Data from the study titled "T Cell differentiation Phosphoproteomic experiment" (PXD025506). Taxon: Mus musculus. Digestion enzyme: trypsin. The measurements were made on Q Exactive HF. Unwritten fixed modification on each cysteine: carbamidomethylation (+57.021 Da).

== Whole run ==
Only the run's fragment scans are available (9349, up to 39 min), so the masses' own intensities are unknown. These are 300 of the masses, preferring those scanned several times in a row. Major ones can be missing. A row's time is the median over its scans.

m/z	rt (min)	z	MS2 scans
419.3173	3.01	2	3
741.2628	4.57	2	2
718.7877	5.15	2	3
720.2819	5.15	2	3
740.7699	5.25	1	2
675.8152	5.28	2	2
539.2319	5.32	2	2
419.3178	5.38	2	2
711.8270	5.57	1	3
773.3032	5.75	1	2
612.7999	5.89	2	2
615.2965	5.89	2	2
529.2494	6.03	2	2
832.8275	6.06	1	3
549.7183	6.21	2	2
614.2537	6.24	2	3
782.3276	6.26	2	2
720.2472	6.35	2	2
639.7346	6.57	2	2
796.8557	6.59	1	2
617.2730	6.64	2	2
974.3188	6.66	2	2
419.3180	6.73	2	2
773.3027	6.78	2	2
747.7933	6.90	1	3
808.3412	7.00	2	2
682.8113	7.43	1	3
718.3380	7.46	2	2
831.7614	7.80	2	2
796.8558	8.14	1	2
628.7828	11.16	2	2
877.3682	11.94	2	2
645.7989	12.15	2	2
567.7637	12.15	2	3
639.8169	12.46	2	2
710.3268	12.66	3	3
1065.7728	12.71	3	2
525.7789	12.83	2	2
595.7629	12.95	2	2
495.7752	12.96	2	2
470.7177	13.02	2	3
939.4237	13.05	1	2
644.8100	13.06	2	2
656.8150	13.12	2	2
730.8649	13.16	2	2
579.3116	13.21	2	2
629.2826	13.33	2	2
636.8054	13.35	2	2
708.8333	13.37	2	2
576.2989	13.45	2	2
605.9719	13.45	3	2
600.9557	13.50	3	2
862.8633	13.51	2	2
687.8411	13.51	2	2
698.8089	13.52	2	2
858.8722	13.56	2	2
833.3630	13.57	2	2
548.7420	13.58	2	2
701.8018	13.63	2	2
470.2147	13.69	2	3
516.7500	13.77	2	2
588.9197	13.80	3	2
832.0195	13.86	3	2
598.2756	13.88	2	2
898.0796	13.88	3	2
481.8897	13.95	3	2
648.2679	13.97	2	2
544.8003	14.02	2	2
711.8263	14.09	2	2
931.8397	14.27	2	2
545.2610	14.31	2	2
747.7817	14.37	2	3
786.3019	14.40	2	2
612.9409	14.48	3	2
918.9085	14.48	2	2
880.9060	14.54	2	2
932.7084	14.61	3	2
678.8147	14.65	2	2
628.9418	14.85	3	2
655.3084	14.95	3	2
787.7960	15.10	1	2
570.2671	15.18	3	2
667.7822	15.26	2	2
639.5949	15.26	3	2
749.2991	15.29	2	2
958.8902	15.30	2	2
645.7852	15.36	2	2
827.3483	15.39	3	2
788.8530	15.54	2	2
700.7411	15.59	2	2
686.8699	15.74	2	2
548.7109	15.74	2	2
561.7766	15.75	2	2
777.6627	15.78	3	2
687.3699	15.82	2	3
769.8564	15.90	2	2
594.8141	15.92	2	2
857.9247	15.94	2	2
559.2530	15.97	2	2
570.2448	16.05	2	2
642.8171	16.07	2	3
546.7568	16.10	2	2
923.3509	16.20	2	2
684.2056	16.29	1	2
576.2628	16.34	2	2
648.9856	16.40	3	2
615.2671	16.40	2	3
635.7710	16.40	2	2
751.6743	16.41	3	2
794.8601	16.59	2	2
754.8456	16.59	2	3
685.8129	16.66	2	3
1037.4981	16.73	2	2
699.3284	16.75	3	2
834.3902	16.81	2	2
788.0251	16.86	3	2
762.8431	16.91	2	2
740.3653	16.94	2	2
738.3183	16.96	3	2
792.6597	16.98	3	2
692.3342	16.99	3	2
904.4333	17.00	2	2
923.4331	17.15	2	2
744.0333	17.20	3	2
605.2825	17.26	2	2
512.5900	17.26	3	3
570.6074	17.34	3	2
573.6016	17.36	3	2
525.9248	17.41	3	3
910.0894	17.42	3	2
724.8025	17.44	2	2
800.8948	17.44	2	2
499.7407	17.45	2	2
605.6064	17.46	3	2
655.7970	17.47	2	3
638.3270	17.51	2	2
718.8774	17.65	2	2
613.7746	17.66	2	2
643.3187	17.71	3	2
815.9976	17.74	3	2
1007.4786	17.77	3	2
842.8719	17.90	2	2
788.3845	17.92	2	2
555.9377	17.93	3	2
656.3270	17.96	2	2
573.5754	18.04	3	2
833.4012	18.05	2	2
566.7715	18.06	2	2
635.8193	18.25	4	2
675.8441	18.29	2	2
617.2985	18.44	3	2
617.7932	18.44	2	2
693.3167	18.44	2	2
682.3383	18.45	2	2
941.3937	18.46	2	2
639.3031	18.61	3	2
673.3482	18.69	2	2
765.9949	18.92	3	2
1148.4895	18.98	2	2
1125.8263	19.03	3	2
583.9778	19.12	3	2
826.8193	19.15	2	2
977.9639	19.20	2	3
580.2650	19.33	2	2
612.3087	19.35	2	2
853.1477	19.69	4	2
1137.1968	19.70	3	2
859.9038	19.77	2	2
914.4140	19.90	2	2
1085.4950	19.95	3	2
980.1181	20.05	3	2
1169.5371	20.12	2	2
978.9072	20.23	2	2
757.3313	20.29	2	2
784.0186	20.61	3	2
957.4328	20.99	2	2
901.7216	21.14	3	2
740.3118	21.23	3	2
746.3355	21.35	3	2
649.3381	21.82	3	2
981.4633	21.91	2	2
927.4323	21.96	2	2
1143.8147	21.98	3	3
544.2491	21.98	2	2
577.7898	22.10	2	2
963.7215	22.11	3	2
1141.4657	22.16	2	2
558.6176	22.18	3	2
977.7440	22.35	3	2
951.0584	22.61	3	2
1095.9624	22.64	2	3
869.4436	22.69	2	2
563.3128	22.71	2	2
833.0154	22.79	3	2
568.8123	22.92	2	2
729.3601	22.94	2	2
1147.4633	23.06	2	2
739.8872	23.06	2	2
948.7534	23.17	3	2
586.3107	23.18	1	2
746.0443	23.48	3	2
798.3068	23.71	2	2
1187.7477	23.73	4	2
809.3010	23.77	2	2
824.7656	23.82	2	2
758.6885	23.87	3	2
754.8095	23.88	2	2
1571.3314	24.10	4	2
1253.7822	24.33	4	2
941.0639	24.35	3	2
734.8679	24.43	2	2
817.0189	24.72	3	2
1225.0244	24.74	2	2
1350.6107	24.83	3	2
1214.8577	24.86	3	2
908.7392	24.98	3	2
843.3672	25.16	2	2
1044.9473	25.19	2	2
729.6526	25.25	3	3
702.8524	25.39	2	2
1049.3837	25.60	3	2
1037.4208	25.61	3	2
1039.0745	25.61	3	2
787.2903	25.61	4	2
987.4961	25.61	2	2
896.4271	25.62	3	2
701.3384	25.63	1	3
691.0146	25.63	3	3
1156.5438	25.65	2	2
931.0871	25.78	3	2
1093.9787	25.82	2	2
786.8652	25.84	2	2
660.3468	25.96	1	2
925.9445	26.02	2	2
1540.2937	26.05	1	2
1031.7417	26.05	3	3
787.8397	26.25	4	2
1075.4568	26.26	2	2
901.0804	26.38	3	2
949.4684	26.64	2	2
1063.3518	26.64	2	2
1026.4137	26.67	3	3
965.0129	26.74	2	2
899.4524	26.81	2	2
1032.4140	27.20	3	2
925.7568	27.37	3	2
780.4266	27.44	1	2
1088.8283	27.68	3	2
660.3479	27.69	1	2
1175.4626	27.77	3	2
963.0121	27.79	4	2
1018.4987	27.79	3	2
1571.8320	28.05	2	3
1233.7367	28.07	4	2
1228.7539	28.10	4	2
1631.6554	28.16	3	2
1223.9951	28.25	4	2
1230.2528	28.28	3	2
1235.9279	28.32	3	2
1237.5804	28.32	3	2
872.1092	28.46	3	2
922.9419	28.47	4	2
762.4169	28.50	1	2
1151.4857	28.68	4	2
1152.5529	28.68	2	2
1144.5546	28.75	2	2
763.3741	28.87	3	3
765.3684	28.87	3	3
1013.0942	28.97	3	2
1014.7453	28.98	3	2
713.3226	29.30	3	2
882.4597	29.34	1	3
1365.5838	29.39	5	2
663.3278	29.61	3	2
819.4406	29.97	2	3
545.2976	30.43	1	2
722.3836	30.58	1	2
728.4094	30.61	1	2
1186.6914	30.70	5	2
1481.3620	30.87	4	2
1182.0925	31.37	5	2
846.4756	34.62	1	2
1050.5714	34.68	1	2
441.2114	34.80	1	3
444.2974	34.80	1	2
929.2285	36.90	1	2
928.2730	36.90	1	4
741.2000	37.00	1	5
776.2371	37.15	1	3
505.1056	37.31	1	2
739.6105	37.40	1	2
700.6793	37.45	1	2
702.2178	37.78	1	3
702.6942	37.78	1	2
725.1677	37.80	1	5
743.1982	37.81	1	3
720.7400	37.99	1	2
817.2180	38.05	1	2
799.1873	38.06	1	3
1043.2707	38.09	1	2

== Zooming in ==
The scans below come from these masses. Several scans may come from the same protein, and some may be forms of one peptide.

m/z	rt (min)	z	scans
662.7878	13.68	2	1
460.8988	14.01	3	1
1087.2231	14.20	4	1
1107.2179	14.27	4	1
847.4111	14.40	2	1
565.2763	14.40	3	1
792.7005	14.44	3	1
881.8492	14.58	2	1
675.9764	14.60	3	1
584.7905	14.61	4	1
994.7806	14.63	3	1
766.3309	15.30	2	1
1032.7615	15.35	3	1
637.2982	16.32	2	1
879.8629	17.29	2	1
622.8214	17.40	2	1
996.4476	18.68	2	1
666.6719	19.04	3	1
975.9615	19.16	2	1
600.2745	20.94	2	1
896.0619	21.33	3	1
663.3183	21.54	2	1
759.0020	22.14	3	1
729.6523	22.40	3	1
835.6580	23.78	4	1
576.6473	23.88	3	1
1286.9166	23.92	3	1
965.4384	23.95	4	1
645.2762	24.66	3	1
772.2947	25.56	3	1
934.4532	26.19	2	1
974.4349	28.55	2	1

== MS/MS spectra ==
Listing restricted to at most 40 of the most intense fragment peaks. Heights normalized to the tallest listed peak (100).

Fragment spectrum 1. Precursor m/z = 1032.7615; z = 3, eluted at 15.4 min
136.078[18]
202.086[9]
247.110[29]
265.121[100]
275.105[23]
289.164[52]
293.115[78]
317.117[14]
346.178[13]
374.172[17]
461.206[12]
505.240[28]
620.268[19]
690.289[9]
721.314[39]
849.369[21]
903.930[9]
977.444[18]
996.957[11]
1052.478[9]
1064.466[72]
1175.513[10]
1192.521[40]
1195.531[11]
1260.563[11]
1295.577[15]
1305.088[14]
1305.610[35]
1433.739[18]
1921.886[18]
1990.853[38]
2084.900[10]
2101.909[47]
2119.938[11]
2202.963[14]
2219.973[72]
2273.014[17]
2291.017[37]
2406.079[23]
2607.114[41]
Fragment ions:
y3 +GGR: 289.164
y5 +TD: 505.240
y6 +D: 620.268
y7 +T: 721.314
y8 +Q: 849.369
y10 +SQ: 1064.466
y11 +Q: 1192.521
y12 +L: 1305.610
b2 +EY: 293.115
y18-H3PO4: 1990.853
y20-H3PO4: 2219.973
y21-H3PO4: 2291.017
y24-H3PO4: 2607.114
b2-H2O: 275.105
b3-H2O: 374.172
b4-H2O: 461.206
a2: 265.121
Imm-Y: 136.078
Peptide matches:
1) EYVSNDATQS[Phospho]DDEEKLQSQQTDTDGGR (65%)
2) EYVSNDAT[Phospho]QSDDEEKLQSQQTDTDGGR (30%)
Localization is not certain.

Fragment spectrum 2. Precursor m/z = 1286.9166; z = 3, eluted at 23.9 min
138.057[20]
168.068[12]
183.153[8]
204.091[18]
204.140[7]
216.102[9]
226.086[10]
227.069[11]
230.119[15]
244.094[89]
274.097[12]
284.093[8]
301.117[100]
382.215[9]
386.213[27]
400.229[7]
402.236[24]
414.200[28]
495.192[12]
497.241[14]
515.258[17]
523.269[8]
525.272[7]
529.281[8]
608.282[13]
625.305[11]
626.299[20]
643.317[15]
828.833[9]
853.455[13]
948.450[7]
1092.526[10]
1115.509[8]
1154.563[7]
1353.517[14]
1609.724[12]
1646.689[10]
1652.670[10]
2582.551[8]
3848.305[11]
Fragment ions:
y2 +GK: 204.140
y4 +PT: 402.236
y12: 1353.517
y15 +DAL: 1652.670
b2 +NE: 244.094
b3 +G: 301.117
b4 +I: 414.200
b5 +T: 515.258
b6 +Q: 643.317
b8 +PL: 853.455
b2-H2O: 226.086
b2-NH3: 227.069
b3-NH3: 284.093
b5-H2O: 497.241
b6-H2O: 625.305
a2: 216.102
internal PDSPK: 525.272
Peptide matches:
1) NEGITQPLPDSPKPM[Oxidation]GTDQAIDALSSDFTCSS[Phospho]PTGK (40%)
2) NEGITQPLPDSPKPM[Oxidation]GTDQAIDALSSDFTCS[Phospho]SPTGK (10%)
Localization is not certain.

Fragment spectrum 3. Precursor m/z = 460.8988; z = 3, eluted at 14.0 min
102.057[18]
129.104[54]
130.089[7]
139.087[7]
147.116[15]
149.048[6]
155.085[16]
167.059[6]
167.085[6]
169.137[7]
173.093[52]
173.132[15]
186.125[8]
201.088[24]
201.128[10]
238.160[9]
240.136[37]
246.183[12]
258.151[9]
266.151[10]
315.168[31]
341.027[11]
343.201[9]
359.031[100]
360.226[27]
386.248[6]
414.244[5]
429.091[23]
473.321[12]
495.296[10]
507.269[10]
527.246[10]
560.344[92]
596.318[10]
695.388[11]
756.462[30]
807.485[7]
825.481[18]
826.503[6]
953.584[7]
Fragment ions:
y1 +K: 147.116
y2 +V: 246.183
y3 +N: 360.226
y5 +SI: 560.344
y7 +PV: 756.462
b2 +AE: 201.088
y1-H2O: 129.104
y1-NH3: 130.089
y3-NH3: 343.201
y8-H3PO4: 825.481
y9-H3PO4: 953.584
b5-H3PO4: 527.246
a2: 173.093
internal SIN: 315.168
Imm-E: 102.057
Peptide matches:
1) AEEKS[Phospho]PVSINVK (99%)

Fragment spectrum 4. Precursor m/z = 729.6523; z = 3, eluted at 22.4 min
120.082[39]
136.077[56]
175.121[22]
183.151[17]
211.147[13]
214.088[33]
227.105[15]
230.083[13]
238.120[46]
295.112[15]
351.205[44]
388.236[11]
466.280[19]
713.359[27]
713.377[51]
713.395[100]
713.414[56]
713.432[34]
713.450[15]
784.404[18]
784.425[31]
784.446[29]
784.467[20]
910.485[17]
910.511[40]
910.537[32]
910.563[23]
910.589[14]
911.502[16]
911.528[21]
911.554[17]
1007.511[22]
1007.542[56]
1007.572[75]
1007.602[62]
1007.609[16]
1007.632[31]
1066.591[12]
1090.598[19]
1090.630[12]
Fragment ions:
y1 +R: 175.121
y3 +VN: 388.236
y6 +PEV: 713.395
y7 +A: 784.425
Imm-F: 120.082
Imm-Y: 136.077
Peptide matches:
1) AYSFCGTIEY[Phospho]MAPEVVNR (30%)
2) AY[Phospho]SFCGTIEYMAPEVVNR (20%)
Localization is not certain.

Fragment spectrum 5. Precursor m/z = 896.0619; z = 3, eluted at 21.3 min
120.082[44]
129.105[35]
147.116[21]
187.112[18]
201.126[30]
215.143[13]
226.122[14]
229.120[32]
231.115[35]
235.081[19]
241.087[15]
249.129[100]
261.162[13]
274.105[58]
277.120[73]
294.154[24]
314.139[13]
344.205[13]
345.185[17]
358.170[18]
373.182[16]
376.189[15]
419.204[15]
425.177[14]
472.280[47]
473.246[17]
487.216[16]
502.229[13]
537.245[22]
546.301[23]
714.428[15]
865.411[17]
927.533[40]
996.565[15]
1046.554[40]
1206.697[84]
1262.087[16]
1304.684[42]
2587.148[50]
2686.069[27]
Fragment ions: no ion series assigned
Peptide matches: no peptide assigned

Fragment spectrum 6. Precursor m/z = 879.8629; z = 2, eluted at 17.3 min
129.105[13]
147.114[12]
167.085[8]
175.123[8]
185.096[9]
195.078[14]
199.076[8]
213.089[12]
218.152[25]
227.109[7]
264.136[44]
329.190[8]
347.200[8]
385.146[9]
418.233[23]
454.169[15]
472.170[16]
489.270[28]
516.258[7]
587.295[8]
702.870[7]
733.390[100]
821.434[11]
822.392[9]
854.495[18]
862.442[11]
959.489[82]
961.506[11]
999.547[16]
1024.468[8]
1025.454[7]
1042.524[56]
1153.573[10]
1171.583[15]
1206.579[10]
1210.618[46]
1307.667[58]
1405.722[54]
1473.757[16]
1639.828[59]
Fragment ions:
y1 +K: 147.114
y2 +A: 218.152
y4 +AE: 418.233
y5 +A: 489.270
y7 +PF: 733.390
y8 +E: 862.442
y9 +P: 959.489
y1-H2O: 129.105
y10-H3PO4: 1042.524
y11-H3PO4: 1171.583
b2-H2O: 213.089
b5-H2O: 472.170
Peptide matches:
1) ETDGSET[Phospho]PEPFAAEAK (95%)

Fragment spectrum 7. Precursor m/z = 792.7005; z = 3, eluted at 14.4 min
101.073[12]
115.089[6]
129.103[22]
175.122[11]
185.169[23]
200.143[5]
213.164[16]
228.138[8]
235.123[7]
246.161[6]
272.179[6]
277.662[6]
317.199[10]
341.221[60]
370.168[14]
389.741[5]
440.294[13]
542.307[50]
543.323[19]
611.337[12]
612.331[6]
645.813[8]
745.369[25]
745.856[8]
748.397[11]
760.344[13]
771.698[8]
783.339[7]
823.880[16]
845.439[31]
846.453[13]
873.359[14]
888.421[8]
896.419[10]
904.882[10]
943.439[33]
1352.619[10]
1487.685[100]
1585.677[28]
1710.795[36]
Fragment ions:
y1 +R: 175.122
y2 +A: 246.161
y3 +A: 317.199
y5 +PQ: 542.307
y8 +PHS[Phospho]: 943.439
y15²⁺: 904.882
b2 +VL: 213.164
b3 +Q: 341.221
b4 +V: 440.294
y6-H3PO4: 611.337
y7-H3PO4: 748.397
y8-H3PO4: 845.439
a2: 185.169
Imm-Q: 101.073
Peptide matches:
1) VLQVKPM[Oxidation]DM[Oxidation]EETPHS[Phospho]PQAAR (90%)

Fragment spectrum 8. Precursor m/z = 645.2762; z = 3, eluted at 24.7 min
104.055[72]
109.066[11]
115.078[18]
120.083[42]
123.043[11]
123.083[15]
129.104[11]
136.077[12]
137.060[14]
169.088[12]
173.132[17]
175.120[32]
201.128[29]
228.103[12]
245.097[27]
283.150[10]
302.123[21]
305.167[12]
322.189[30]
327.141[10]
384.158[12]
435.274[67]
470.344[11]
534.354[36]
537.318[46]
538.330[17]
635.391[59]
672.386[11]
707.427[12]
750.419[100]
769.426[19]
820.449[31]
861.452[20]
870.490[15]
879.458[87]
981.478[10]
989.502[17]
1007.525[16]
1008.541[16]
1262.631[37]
Fragment ions:
y1 +R: 175.120
y2 +F: 322.189
y3 +L: 435.274
y5 +TV: 635.391
y6 +D: 750.419
y7 +E: 879.458
y8 +Q: 1007.525
b2 +[Acetyl]-AM: 245.097
y7-H2O: 861.452
y8-H2O: 989.502
Imm-M: 104.055
Imm-F: 120.083
Peptide matches:
1) [Acetyl]-AMGSGGAGS[Phospho]EQEDTVLFR (70%)
2) [Acetyl]-AMGS[Phospho]GGAGSEQEDTVLFR (20%)
Localization is not certain.

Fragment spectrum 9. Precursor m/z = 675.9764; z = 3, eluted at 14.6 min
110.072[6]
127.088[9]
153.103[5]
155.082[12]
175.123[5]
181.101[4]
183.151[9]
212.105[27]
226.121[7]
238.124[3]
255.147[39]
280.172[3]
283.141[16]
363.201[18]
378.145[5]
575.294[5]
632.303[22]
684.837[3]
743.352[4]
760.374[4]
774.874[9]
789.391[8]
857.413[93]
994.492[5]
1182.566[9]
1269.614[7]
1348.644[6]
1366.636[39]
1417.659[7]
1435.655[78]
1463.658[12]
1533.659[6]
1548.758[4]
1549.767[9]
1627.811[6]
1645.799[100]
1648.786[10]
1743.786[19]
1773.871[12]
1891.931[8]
Fragment ions:
y1 +R: 175.123
y3 +ST: 363.201
y6 +GPD: 632.303
y7 +Q: 760.374
y8 +P: 857.413
y9 +H: 994.492
y11 +TS: 1182.566
y13 +PS: 1366.636
y14 +S[Phospho]: 1533.659
y16 +PI: 1743.786
b2 +GP: 155.082
b3 +G: 212.105
b4 +A: 283.141
y13-H2O: 1348.644
y14-H3PO4: 1435.655
y15-H3PO4: 1548.758
y15-H3PO4²⁺: 774.874
y16-H3PO4: 1645.799
y18-H3PO4: 1773.871
a2: 127.088
a4: 255.147
internal PQ: 226.121
internal PIS[Phospho]: 378.145
Imm-H: 110.072
Peptide matches:
1) GPGAPIS[Phospho]PSTSHPQGPDSTR (90%)
2) GPGAPISPS[Phospho]TSHPQGPDSTR (5%)
Localization is not certain.

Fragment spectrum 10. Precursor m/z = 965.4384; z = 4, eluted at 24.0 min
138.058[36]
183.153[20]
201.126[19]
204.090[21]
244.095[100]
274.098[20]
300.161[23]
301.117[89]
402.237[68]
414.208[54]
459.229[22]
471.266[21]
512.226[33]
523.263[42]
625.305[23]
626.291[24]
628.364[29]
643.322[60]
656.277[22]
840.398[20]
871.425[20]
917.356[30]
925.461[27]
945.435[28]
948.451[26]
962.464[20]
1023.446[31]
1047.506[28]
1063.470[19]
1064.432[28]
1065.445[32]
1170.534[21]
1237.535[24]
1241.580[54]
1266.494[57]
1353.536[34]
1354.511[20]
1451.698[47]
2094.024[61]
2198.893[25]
Fragment ions:
y4: 402.237
y6 +SS[Phospho]: 656.277
y8 +TC: 917.356
y9 +F: 1064.432
y11 +SD: 1266.494
y12 +S: 1353.536
b2 +NE: 244.095
b3 +G: 301.117
b4 +I: 414.208
b6 +TQ: 643.322
b20: 2094.024
b20²⁺: 1047.506
y5-H3PO4: 471.266
b6-H2O: 625.305
b6-NH3: 626.291
internal EGI: 300.161
y9+i: 1065.445
Peptide matches:
1) NEGITQPLPDSPKPM[Oxidation]GTDQAIDALSSDFTCSS[Phospho]PTGK (55%)

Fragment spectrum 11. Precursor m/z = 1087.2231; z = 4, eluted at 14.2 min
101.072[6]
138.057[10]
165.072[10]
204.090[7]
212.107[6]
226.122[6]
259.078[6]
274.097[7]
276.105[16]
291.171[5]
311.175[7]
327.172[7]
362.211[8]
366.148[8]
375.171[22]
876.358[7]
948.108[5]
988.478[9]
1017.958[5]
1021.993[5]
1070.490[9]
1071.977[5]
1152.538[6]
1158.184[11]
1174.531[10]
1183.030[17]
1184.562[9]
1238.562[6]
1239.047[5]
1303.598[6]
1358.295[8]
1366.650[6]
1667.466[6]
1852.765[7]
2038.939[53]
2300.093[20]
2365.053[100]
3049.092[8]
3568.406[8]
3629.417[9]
Fragment ions:
y3 +GSK: 291.171
y4 +A: 362.211
y19: 2038.939
y20²⁺ +T: 1070.490
y22 +PQ: 2365.053
y22²⁺: 1183.030
b2 +M[Oxidation]Q: 276.105
b3 +V: 375.171
b7: 876.358
y17-H2O: 1852.765
y22-NH3²⁺: 1174.531
y23-NH3²⁺: 1238.562
b2-CH4SO: 212.107
b2-NH3: 259.078
b3-CH4SO: 311.175
internal QP: 226.122
internal PQT: 327.172
Imm-Q: 101.072
Peptide matches:
1) M[Oxidation]QVDQEEPHTEEQQQQPQTPAENKAESEEM[Oxidation]ETSQAGSK (60%)

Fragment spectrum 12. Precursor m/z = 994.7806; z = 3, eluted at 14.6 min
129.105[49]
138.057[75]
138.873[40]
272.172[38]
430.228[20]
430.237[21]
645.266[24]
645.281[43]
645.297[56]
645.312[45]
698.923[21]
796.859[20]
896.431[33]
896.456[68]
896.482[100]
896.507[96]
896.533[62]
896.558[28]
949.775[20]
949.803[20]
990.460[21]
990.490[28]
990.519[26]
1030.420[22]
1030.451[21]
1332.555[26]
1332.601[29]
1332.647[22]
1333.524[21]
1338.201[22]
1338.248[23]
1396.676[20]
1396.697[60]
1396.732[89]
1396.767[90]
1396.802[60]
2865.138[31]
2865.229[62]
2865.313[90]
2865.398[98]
Fragment ions:
y4: 430.228
y9: 990.460
y13: 1396.732
b5: 645.281
b8 +PCQ: 1030.420
b11 +QSS: 1332.555
Peptide matches:
1) TREEEPCQQSSSS[Phospho]PPLVTDKESPGEK (50%)
2) TREEEPCQQSSS[Phospho]SPPLVTDKESPGEK (5%)
Localization is not certain.

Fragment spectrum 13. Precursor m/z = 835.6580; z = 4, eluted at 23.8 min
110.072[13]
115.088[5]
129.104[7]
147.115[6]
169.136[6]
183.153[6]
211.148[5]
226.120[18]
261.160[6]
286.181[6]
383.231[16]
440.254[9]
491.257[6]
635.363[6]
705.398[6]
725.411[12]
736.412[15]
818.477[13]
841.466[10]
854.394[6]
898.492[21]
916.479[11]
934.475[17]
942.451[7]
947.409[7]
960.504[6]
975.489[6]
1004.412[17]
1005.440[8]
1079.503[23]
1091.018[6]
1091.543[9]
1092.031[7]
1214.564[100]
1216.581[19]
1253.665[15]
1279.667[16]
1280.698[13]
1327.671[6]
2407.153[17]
Fragment ions:
y1 +K: 147.115
y2 +N: 261.160
y4 +TE: 491.257
y8: 947.409
y9 +G: 1004.412
y11 +PI: 1214.564
y12 +I: 1327.671
y18²⁺: 975.489
y20²⁺ +CA: 1091.018
b8: 934.475
y1-H2O: 129.104
b4-H3PO4: 440.254
b8-H2O: 916.479
Imm-H: 110.072
Peptide matches:
1) EKIS[Phospho]PVSLPQCATGEVVHIPIGPEDDTENK (85%)
2) EKISPVS[Phospho]LPQCATGEVVHIPIGPEDDTENK (5%)
Localization is not certain.

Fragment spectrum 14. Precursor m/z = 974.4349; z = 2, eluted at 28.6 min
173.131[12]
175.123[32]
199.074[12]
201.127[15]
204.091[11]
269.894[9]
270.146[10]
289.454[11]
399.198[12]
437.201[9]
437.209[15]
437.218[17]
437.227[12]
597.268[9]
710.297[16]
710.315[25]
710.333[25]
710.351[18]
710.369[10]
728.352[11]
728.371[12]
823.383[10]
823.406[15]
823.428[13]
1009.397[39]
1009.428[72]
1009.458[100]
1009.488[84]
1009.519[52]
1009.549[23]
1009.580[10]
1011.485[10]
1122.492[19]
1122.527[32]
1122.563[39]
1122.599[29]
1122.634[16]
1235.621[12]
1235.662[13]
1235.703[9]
Fragment ions:
y1 +R: 175.123
y3 +FD: 437.218
y6 +SAD: 710.315
y7 +L: 823.406
y9 +GE: 1009.458
y10 +I: 1122.527
y11 +L: 1235.621
b2 +SL: 201.127
b3-H3PO4: 270.146
b7-H3PO4: 728.352
a2: 173.131
Peptide matches:
1) SLS[Phospho]ESELIGELSADFDR (50%)
2) SLSES[Phospho]ELIGELSADFDR (35%)
3) S[Phospho]LSESELIGELSADFDR (10%)
Localization is not certain.

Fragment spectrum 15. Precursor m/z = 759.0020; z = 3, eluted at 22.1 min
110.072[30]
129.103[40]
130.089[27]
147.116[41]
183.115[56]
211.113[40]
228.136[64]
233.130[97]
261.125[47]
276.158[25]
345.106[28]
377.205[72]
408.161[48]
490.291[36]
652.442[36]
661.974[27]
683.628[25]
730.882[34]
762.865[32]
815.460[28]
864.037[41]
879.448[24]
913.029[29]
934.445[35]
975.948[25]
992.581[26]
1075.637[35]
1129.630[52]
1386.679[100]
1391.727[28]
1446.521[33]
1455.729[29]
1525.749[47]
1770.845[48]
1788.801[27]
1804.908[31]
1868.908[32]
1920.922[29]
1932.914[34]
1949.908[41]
Fragment ions:
y1 +K: 147.116
y2 +E: 276.158
y3 +T: 377.205
y4 +L: 490.291
y7 +EM[Oxidation]I: 879.448
y11: 1386.679
b2 +IN: 228.136
y1-H2O: 129.103
y1-NH3: 130.089
y7-CH4SO: 815.460
y16-H3PO4: 1949.908
b2-NH3: 211.113
internal PYM[Oxidation]: 408.161
Imm-H: 110.072
Peptide matches:
1) INPYM[Oxidation]SS[Phospho]PCHIEM[Oxidation]ILTEK (70%)
2) INPYM[Oxidation]S[Phospho]SPCHIEM[Oxidation]ILTEK (10%)
3) INPY[Phospho]M[Oxidation]SSPCHIEM[Oxidation]ILTEK (10%)
Localization is not certain.

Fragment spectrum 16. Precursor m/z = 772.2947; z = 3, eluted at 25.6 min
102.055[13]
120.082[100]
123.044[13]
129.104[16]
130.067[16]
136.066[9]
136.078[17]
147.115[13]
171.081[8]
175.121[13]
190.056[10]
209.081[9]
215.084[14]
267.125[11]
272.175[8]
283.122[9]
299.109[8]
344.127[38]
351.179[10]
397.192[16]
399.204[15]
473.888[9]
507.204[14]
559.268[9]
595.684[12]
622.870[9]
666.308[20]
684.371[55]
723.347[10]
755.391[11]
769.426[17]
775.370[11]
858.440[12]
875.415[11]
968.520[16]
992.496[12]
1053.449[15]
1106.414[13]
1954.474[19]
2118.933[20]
Fragment ions: no ion series assigned
Peptide matches: unknown

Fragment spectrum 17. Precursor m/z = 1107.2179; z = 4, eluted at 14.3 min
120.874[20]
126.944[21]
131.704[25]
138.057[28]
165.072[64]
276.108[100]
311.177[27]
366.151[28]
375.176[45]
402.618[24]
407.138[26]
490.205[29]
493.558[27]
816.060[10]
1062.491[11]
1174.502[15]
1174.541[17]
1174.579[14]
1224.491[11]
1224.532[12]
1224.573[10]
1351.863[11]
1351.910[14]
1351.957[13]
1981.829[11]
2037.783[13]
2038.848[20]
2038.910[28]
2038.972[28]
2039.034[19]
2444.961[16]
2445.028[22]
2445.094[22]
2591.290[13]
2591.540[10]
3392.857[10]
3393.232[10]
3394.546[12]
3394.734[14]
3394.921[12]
Fragment ions:
y19: 2038.910
y21²⁺ +QT[Phospho]: 1174.502
y22 +P: 2445.028
b2 +M[Oxidation]Q: 276.108
b3 +V: 375.176
b4 +D: 490.205
b16: 1981.829
b3-CH4SO: 311.177
Peptide matches:
1) M[Oxidation]QVDQEEPHTEEQQQQPQT[Phospho]PAENKAESEEM[Oxidation]ETSQAGSK (30%)
2) M[Oxidation]QVDQEEPHTEEQQQQPQTPAENKAESEEM[Oxidation]ETSQAGS[Phospho]K (10%)
3) M[Oxidation]QVDQEEPHTEEQQQQPQTPAENKAESEEM[Oxidation]ETS[Phospho]QAGSK (5%)
Localization is not certain.

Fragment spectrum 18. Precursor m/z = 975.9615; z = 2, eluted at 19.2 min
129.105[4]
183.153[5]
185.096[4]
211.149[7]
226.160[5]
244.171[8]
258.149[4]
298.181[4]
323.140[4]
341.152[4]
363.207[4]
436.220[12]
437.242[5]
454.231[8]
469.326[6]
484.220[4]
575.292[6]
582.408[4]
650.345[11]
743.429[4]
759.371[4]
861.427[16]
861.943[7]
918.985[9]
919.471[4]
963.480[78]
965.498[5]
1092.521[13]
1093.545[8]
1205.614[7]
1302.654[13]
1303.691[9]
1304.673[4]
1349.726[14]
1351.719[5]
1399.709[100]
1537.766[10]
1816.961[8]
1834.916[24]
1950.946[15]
Fragment ions:
y6: 650.345
y9 +PTD: 963.480
y10 +E: 1092.521
y11 +L: 1205.614
y12 +P: 1302.654
y13 +P: 1399.709
b3 +LPS: 298.181
b5-H3PO4: 454.231
internal PPLE: 437.242
Peptide matches:
1) LPSSS[Phospho]PPLEPTDTSVTSR (65%)
2) LPSS[Phospho]SPPLEPTDTSVTSR (20%)
3) LPS[Phospho]SSPPLEPTDTSVTSR (5%)
Localization is not certain.

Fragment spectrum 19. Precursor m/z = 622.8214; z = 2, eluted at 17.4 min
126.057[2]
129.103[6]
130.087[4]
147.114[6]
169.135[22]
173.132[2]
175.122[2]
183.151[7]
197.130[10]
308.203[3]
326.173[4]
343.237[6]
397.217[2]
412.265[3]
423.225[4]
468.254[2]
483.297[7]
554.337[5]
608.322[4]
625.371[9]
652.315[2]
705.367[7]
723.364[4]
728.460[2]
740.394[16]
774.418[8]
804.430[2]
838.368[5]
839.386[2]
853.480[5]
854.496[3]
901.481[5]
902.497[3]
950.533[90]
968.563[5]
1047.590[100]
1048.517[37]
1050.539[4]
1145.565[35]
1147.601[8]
Fragment ions:
y1 +K: 147.114
y3 +PV: 343.237
y6 +AAS[Phospho]: 652.315
y8 +DA: 838.368
y10 +PI: 1048.517
y11 +P: 1145.565
b2 +VP: 197.130
y1-H2O: 129.103
y1-NH3: 130.087
y5-H3PO4: 483.297
y6-H3PO4: 554.337
y7-H3PO4: 625.371
y8-H3PO4: 740.394
y9-H3PO4: 853.480
y10-H3PO4: 950.533
y11-H3PO4: 1047.590
b9-H3PO4: 804.430
b10-H3PO4: 901.481
a2: 169.135
internal PID: 326.173
internal PPID: 423.225
Peptide matches:
1) VPPIDAAAS[Phospho]PVK (99%)

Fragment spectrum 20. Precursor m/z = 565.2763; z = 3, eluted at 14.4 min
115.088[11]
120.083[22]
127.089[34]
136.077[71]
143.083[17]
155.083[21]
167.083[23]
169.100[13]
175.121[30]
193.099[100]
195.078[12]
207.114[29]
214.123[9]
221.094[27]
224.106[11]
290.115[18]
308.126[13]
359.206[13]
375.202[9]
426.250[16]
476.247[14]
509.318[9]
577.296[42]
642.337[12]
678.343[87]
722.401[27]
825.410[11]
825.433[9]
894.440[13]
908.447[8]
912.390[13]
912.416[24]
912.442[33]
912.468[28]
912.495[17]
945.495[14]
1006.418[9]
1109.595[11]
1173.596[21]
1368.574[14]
Fragment ions:
y1 +R: 175.121
y4 +PGP: 426.250
y7 +PAQ: 722.401
b2 +AA: 143.083
y10-H3PO4: 945.495
a2: 115.088
Peptide matches:
1) AAAATAPPS[Phospho]PGPAQPGPR (85%)

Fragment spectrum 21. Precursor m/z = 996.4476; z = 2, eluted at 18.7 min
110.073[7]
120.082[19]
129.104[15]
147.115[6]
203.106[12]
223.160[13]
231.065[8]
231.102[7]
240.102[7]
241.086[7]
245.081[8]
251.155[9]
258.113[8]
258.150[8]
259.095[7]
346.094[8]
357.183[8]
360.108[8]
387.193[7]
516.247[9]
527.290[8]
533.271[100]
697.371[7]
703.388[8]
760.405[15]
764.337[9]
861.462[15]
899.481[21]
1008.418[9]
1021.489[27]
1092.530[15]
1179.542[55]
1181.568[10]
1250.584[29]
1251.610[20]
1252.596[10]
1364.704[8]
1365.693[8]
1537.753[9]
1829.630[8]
Fragment ions:
y5: 533.271
y7 +GI: 703.388
y8 +G: 760.405
y9 +T: 861.462
y10 +C: 1021.489
y11 +A: 1092.530
y12 +S: 1179.542
y13 +A: 1250.584
y16 +SSL: 1537.753
y5-NH3: 516.247
b3-H3PO4: 258.113
b4-H3PO4: 357.183
Peptide matches:
1) TSS[Phospho]VSSLASACTGGIPSSSR (35%)
2) TS[Phospho]SVSSLASACTGGIPSSSR (30%)
3) T[Phospho]SSVSSLASACTGGIPSSSR (15%)
Localization is not certain.

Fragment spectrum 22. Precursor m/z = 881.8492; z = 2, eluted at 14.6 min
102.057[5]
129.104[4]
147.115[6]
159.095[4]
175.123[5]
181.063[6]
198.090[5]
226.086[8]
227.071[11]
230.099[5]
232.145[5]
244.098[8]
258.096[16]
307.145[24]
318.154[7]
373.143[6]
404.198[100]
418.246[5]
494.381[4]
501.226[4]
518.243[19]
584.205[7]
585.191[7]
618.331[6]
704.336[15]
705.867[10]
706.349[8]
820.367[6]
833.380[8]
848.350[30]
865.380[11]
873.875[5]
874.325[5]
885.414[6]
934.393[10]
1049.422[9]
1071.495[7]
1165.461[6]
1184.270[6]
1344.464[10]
Fragment ions: no ion series assigned
Peptide matches: unassigned

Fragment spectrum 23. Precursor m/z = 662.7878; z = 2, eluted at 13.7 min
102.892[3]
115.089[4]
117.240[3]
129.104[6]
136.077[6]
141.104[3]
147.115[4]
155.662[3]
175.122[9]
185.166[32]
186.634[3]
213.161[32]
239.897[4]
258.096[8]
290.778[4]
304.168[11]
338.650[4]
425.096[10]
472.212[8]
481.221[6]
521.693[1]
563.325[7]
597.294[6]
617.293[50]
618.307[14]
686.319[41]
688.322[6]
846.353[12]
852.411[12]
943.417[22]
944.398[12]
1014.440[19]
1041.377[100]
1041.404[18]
Fragment ions:
y1 +R: 175.122
y5: 617.293
y8 +PCS[Phospho]: 1041.377
b2 +VL: 213.161
y6-H3PO4: 686.319
y7-H3PO4: 846.353
y9-H3PO4: 1014.440
a2: 185.166
Peptide matches:
1) VLAPCS[Phospho]PSEER (99%)

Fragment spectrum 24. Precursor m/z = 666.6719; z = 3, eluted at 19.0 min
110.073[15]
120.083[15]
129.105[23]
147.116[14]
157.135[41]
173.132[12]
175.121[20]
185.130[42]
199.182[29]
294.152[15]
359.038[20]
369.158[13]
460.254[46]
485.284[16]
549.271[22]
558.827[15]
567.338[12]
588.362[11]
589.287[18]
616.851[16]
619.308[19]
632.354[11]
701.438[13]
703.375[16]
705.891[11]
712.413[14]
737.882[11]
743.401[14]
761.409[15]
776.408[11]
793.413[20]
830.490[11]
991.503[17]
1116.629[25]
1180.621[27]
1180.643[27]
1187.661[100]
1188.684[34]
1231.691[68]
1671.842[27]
Fragment ions:
y1 +K: 147.116
y2 +M[Oxidation]: 294.152
y5 +PAS: 549.271
y7 +IN: 776.408
y11: 1180.621
y13²⁺ +PQ: 703.375
b2 +IA: 185.130
y1-H2O: 129.105
y11-CH4SO: 1116.629
y14-H3PO4²⁺: 737.882
a2: 157.135
internal PGHIIN: 632.354
Imm-H: 110.073
Peptide matches:
1) IALQS[Phospho]PQPGHIINPASM[Oxidation]K (90%)

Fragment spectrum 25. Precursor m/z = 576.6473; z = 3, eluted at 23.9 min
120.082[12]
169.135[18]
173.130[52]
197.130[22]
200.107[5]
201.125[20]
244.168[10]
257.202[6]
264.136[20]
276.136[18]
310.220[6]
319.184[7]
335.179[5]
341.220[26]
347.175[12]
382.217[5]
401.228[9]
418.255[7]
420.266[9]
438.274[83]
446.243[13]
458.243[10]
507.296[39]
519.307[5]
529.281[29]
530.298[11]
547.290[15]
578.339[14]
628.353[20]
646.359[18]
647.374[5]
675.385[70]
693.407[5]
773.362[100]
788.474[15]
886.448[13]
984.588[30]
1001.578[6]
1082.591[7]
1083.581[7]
Fragment ions:
y2 +PK: 244.168
y3 +P: 341.220
y4 +P: 438.274
y7 +PAS[Phospho]: 773.362
y8 +L: 886.448
b2 +TV: 201.125
b6: 547.290
b7 +V: 646.359
y5-H3PO4: 507.296
y7-H3PO4: 675.385
y8-H3PO4: 788.474
y10-H3PO4: 984.588
b5-H2O: 458.243
b6-H2O: 529.281
b7-H2O: 628.353
a2: 173.130
internal VP-CO: 169.135
internal VP: 197.130
internal FAG: 276.136
internal FAGA: 347.175
Imm-F: 120.082
Peptide matches:
1) TVFAGAVPVLPAS[Phospho]PPPK (99%)

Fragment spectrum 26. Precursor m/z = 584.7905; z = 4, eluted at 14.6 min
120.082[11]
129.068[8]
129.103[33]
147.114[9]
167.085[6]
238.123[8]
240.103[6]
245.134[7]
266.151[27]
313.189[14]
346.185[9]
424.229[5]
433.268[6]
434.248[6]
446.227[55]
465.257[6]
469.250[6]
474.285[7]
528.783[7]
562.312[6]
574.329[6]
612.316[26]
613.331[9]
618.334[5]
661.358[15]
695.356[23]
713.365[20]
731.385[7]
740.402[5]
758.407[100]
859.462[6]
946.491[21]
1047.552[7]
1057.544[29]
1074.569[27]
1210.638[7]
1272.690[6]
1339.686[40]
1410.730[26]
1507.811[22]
Fragment ions:
y1 +K: 147.114
y4 +PSD: 446.227
y5 +K: 574.329
y6 +S: 661.358
y7 +P: 758.407
y8 +T: 859.462
y9 +S: 946.491
y10 +Q: 1074.569
y12³⁺ +PV: 424.229
b6: 731.385
y1-H2O: 129.103
y7-H2O: 740.402
y10-NH3: 1057.544
y10-H2O²⁺: 528.783
y13-H3PO4: 1339.686
y14-H3PO4: 1410.730
y15-H3PO4: 1507.811
b2-H2O: 240.103
b4-H2O: 465.257
b5-H2O: 612.316
b6-H2O: 713.365
internal PSK: 313.189
Imm-F: 120.082
Peptide matches:
1) EQKPFTPAS[Phospho]PVQSTPSKPSDK (98%)

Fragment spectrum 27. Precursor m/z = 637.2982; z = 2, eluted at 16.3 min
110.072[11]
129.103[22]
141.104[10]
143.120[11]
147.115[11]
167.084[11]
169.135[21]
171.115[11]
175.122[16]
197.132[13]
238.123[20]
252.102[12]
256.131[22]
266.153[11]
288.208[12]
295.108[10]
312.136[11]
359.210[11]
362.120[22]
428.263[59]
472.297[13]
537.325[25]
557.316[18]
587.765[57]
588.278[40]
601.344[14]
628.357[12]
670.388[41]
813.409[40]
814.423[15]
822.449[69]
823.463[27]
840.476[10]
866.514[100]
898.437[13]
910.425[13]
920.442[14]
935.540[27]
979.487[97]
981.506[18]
Fragment ions:
y1 +R: 175.122
y3 +PS: 359.210
y4 +L: 472.297
y5 +E: 601.344
y10²⁺: 587.765
b2 +VP: 197.132
a2: 169.135
internal PPS[Phospho]: 362.120
Peptide matches:
1) VPPS[Phospho]PDELPSR (99%)

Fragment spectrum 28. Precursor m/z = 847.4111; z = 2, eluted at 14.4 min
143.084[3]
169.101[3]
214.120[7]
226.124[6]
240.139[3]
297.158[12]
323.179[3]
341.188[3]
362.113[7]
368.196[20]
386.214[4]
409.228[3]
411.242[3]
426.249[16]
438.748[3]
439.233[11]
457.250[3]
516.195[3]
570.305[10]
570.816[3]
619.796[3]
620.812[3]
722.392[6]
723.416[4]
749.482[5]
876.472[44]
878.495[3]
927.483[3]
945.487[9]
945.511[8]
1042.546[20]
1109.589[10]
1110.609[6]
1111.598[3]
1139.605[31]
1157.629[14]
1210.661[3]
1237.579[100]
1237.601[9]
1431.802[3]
Same neutral mass as scan 20, in a different charge state and at about the same time. The peaks in common include that scan's b2, y4 and y7.
Fragment ions:
y4: 426.249
y7 +PAQ: 722.392
y9 +PG: 876.472
y12 +PPS[Phospho]: 1237.579
b2 +AA: 143.084
b3 +A: 214.120
b6 +ATA: 457.250
y4-NH3: 409.228
y10-H3PO4: 945.487
y12-H3PO4: 1139.605
y12-H3PO4²⁺: 570.305
b5-H2O: 368.196
b6-H2O: 439.233
b13-H3PO4: 1042.546
internal PAQ: 297.158
internal PPS[Phospho]: 362.113
Peptide matches:
1) AAAATAPPS[Phospho]PGPAQPGPR (90%)

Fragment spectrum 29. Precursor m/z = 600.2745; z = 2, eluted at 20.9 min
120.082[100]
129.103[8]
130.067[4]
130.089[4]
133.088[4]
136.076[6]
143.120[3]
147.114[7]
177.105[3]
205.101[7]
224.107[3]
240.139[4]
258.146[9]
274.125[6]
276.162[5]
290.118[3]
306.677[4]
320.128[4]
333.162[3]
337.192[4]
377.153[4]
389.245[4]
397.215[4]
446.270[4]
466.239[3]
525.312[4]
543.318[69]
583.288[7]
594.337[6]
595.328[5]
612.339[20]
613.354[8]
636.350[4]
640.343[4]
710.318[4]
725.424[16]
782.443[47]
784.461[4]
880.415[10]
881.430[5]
Fragment ions:
y1 +K: 147.114
y2 +E: 276.162
y3 +I: 389.245
y4 +G: 446.270
y5 +P: 543.318
y6 +S[Phospho]: 710.318
y8 +GL: 880.415
b3 +DGF: 320.128
b4 +G: 377.153
y1-H2O: 129.103
y1-NH3: 130.089
y2-H2O: 258.146
y5-H2O: 525.312
y6-H3PO4: 612.339
y6-H3PO4²⁺: 306.677
y7-H3PO4: 725.424
y8-H3PO4: 782.443
internal PGIE: 397.215
Imm-F: 120.082
Peptide matches:
1) DGFGLS[Phospho]PGIEK (99%)

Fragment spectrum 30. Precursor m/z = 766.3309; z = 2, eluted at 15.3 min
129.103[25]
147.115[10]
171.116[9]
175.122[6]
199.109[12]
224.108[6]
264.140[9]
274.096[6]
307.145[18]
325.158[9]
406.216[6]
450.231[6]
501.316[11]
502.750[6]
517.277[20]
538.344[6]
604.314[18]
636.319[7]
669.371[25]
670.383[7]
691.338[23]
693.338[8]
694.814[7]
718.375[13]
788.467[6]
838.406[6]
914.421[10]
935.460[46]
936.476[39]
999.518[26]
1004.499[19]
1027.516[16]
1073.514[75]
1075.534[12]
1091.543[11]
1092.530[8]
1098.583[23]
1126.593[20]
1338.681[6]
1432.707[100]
Fragment ions:
y1 +R: 175.122
y5: 517.277
y6 +S: 604.314
y7 +S: 691.338
y8 +F: 838.406
y9 +P: 935.460
y10-H3PO4: 1004.499
y10-H3PO4²⁺: 502.750
b3-H2O: 224.108
b4-H2O: 325.158
Peptide matches:
1) SGPTSS[Phospho]PFSSPASSR (95%)

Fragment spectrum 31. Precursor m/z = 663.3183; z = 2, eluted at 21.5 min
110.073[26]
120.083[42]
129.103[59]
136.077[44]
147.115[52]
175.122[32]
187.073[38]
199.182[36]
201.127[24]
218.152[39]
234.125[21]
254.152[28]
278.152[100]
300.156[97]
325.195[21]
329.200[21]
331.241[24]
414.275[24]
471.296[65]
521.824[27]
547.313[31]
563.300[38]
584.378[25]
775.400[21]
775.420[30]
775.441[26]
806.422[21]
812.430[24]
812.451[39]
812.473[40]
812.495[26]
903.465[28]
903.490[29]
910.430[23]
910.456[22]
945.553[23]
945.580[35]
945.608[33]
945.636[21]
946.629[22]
Fragment ions:
y1 +R: 175.122
y3 +PG: 329.200
y5 +FS: 563.300
y8 +GSV: 806.422
y9 +P: 903.465
b9: 910.430
b4-H3PO4: 325.195
b9-H3PO4: 812.430
Imm-F: 120.083
Peptide matches:
1) AALS[Phospho]PGSVFSPGR (90%)

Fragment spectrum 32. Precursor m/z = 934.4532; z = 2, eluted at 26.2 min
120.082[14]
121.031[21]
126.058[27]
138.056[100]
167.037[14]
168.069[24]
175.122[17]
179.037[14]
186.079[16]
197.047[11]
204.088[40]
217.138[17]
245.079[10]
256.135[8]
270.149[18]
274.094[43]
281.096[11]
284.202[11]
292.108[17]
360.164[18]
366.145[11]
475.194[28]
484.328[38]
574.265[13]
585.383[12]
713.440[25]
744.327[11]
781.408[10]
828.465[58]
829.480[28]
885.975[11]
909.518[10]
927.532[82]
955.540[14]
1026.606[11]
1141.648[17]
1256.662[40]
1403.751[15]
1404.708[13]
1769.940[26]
Fragment ions:
y1 +R: 175.122
y4 +PVI: 484.328
y5 +T: 585.383
y6 +Q: 713.440
y7 +D: 828.465
y8 +V: 927.532
y9 +V: 1026.606
y10 +D: 1141.648
y11 +D: 1256.662
y12 +F: 1403.751
y8-H2O: 909.518
b3-H3PO4: 270.149
b7-H3PO4: 744.327
Imm-F: 120.082
Peptide matches:
1) SLS[Phospho]PFDDVVDQTPVIR (55%)
2) S[Phospho]LSPFDDVVDQTPVIR (45%)
Localization is not certain.

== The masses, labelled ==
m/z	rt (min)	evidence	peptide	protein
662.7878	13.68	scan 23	VLAPCS[Phospho]PSEER	Itpkb
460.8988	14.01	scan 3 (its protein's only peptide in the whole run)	AEEKS[Phospho]PVSINVK	Ccnl1 (rests on one peptide)
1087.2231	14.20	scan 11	M[Oxidation]QVDQEEPHTEEQQQQPQTPAENKAESEEM[Oxidation]ETSQAGSK (uncertain)	Hspa4, if the peptide is right
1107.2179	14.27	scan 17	M[Oxidation]QVDQEEPHTEEQQQQPQT[Phospho]PAENKAESEEM[Oxidation]ETSQAGSK (only a guess)	Hspa4, if the peptide is right
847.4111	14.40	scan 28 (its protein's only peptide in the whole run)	AAAATAPPS[Phospho]PGPAQPGPR	Samd1 (rests on one peptide)
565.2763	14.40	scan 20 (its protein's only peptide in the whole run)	AAAATAPPS[Phospho]PGPAQPGPR	Samd1 (rests on one peptide)
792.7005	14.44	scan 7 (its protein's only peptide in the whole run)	VLQVKPM[Oxidation]DM[Oxidation]EETPHS[Phospho]PQAAR	Rbm33 (rests on one peptide)
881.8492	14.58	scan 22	not assigned	-
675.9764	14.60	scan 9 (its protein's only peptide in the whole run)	GPGAPIS[Phospho]PSTSHPQGPDSTR (site uncertain)	Arhgap4 (rests on one peptide)
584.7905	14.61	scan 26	EQKPFTPAS[Phospho]PVQSTPSKPSDK	Cast
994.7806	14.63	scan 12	TREEEPCQQSSSS[Phospho]PPLVTDKESPGEK (only a guess)	Pom121, if the peptide is right
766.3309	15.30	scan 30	SGPTSS[Phospho]PFSSPASSR	Pom121
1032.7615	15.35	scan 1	EYVSNDATQS[Phospho]DDEEKLQSQQTDTDGGR (site uncertain)	Wdr44
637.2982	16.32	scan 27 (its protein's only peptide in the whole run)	VPPS[Phospho]PDELPSR	Sytl1 (rests on one peptide)
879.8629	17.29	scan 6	ETDGSET[Phospho]PEPFAAEAK	Snd1
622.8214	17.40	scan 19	VPPIDAAAS[Phospho]PVK	Rnf213
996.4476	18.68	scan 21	TSS[Phospho]VSSLASACTGGIPSSSR (site uncertain)	Pom121
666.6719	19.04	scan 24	IALQS[Phospho]PQPGHIINPASM[Oxidation]K	Mki67
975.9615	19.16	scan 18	LPSSS[Phospho]PPLEPTDTSVTSR (site uncertain)	Mki67
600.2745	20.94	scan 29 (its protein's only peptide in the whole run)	DGFGLS[Phospho]PGIEK	Akap9 (rests on one peptide)
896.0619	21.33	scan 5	not assigned	-
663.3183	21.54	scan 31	AALS[Phospho]PGSVFSPGR	Itpkb
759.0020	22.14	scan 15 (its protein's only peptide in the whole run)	INPYM[Oxidation]SS[Phospho]PCHIEM[Oxidation]ILTEK (site uncertain)	Rpl17 (rests on one peptide)
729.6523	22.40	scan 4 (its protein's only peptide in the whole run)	AYSFCGTIEY[Phospho]MAPEVVNR (only a guess)	Rps6ka2, if the peptide is right (rests on one peptide)
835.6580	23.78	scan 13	EKIS[Phospho]PVSLPQCATGEVVHIPIGPEDDTENK (site uncertain)	Mki67
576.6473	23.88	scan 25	TVFAGAVPVLPAS[Phospho]PPPK	Eps15l1
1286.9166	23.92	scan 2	NEGITQPLPDSPKPM[Oxidation]GTDQAIDALSSDFTCSS[Phospho]PTGK (only a guess)	Cast, if the peptide is right
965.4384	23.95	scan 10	NEGITQPLPDSPKPM[Oxidation]GTDQAIDALSSDFTCSS[Phospho]PTGK (uncertain)	Cast, if the peptide is right
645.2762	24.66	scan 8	[Acetyl]-AMGSGGAGS[Phospho]EQEDTVLFR (site uncertain)	Smn1
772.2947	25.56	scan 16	not assigned	-
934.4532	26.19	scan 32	SLS[Phospho]PFDDVVDQTPVIR (site uncertain)	Rnf213
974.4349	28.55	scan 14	SLS[Phospho]ESELIGELSADFDR (site uncertain)	Cast

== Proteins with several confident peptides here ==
- Scans 13, 18 and 24: 3 peptides of Proliferation marker protein Ki-67 (Mki67, E9PVX6). These scans cover residues 1731-1760, 1821-1838 and 2421-2438 of its 3177 residues.
- Scans 14 and 26: 2 peptides of Calpastatin (Cast, P51125). These scans cover residues 211-231 and 442-458 of its 788 residues. Scans 2 and 10 may belong here too.
- Scans 19 and 32: 2 peptides of E3 ubiquitin-protein ligase RNF213 (Rnf213, E9Q555). These scans cover residues 244-255 and 4066-4081 of its 5148 residues.
- Scans 21 and 30: 2 peptides of Nuclear envelope pore membrane protein POM 121 (Pom121, Q8K3Z9). These scans cover residues 365-384 and 404-418 of its 1200 residues. Scan 12 may belong here too.
- Scans 23 and 31: 2 peptides of Kinase (Itpkb, B2RXC2). These scans cover residues 39-51 and 195-205 of its 942 residues.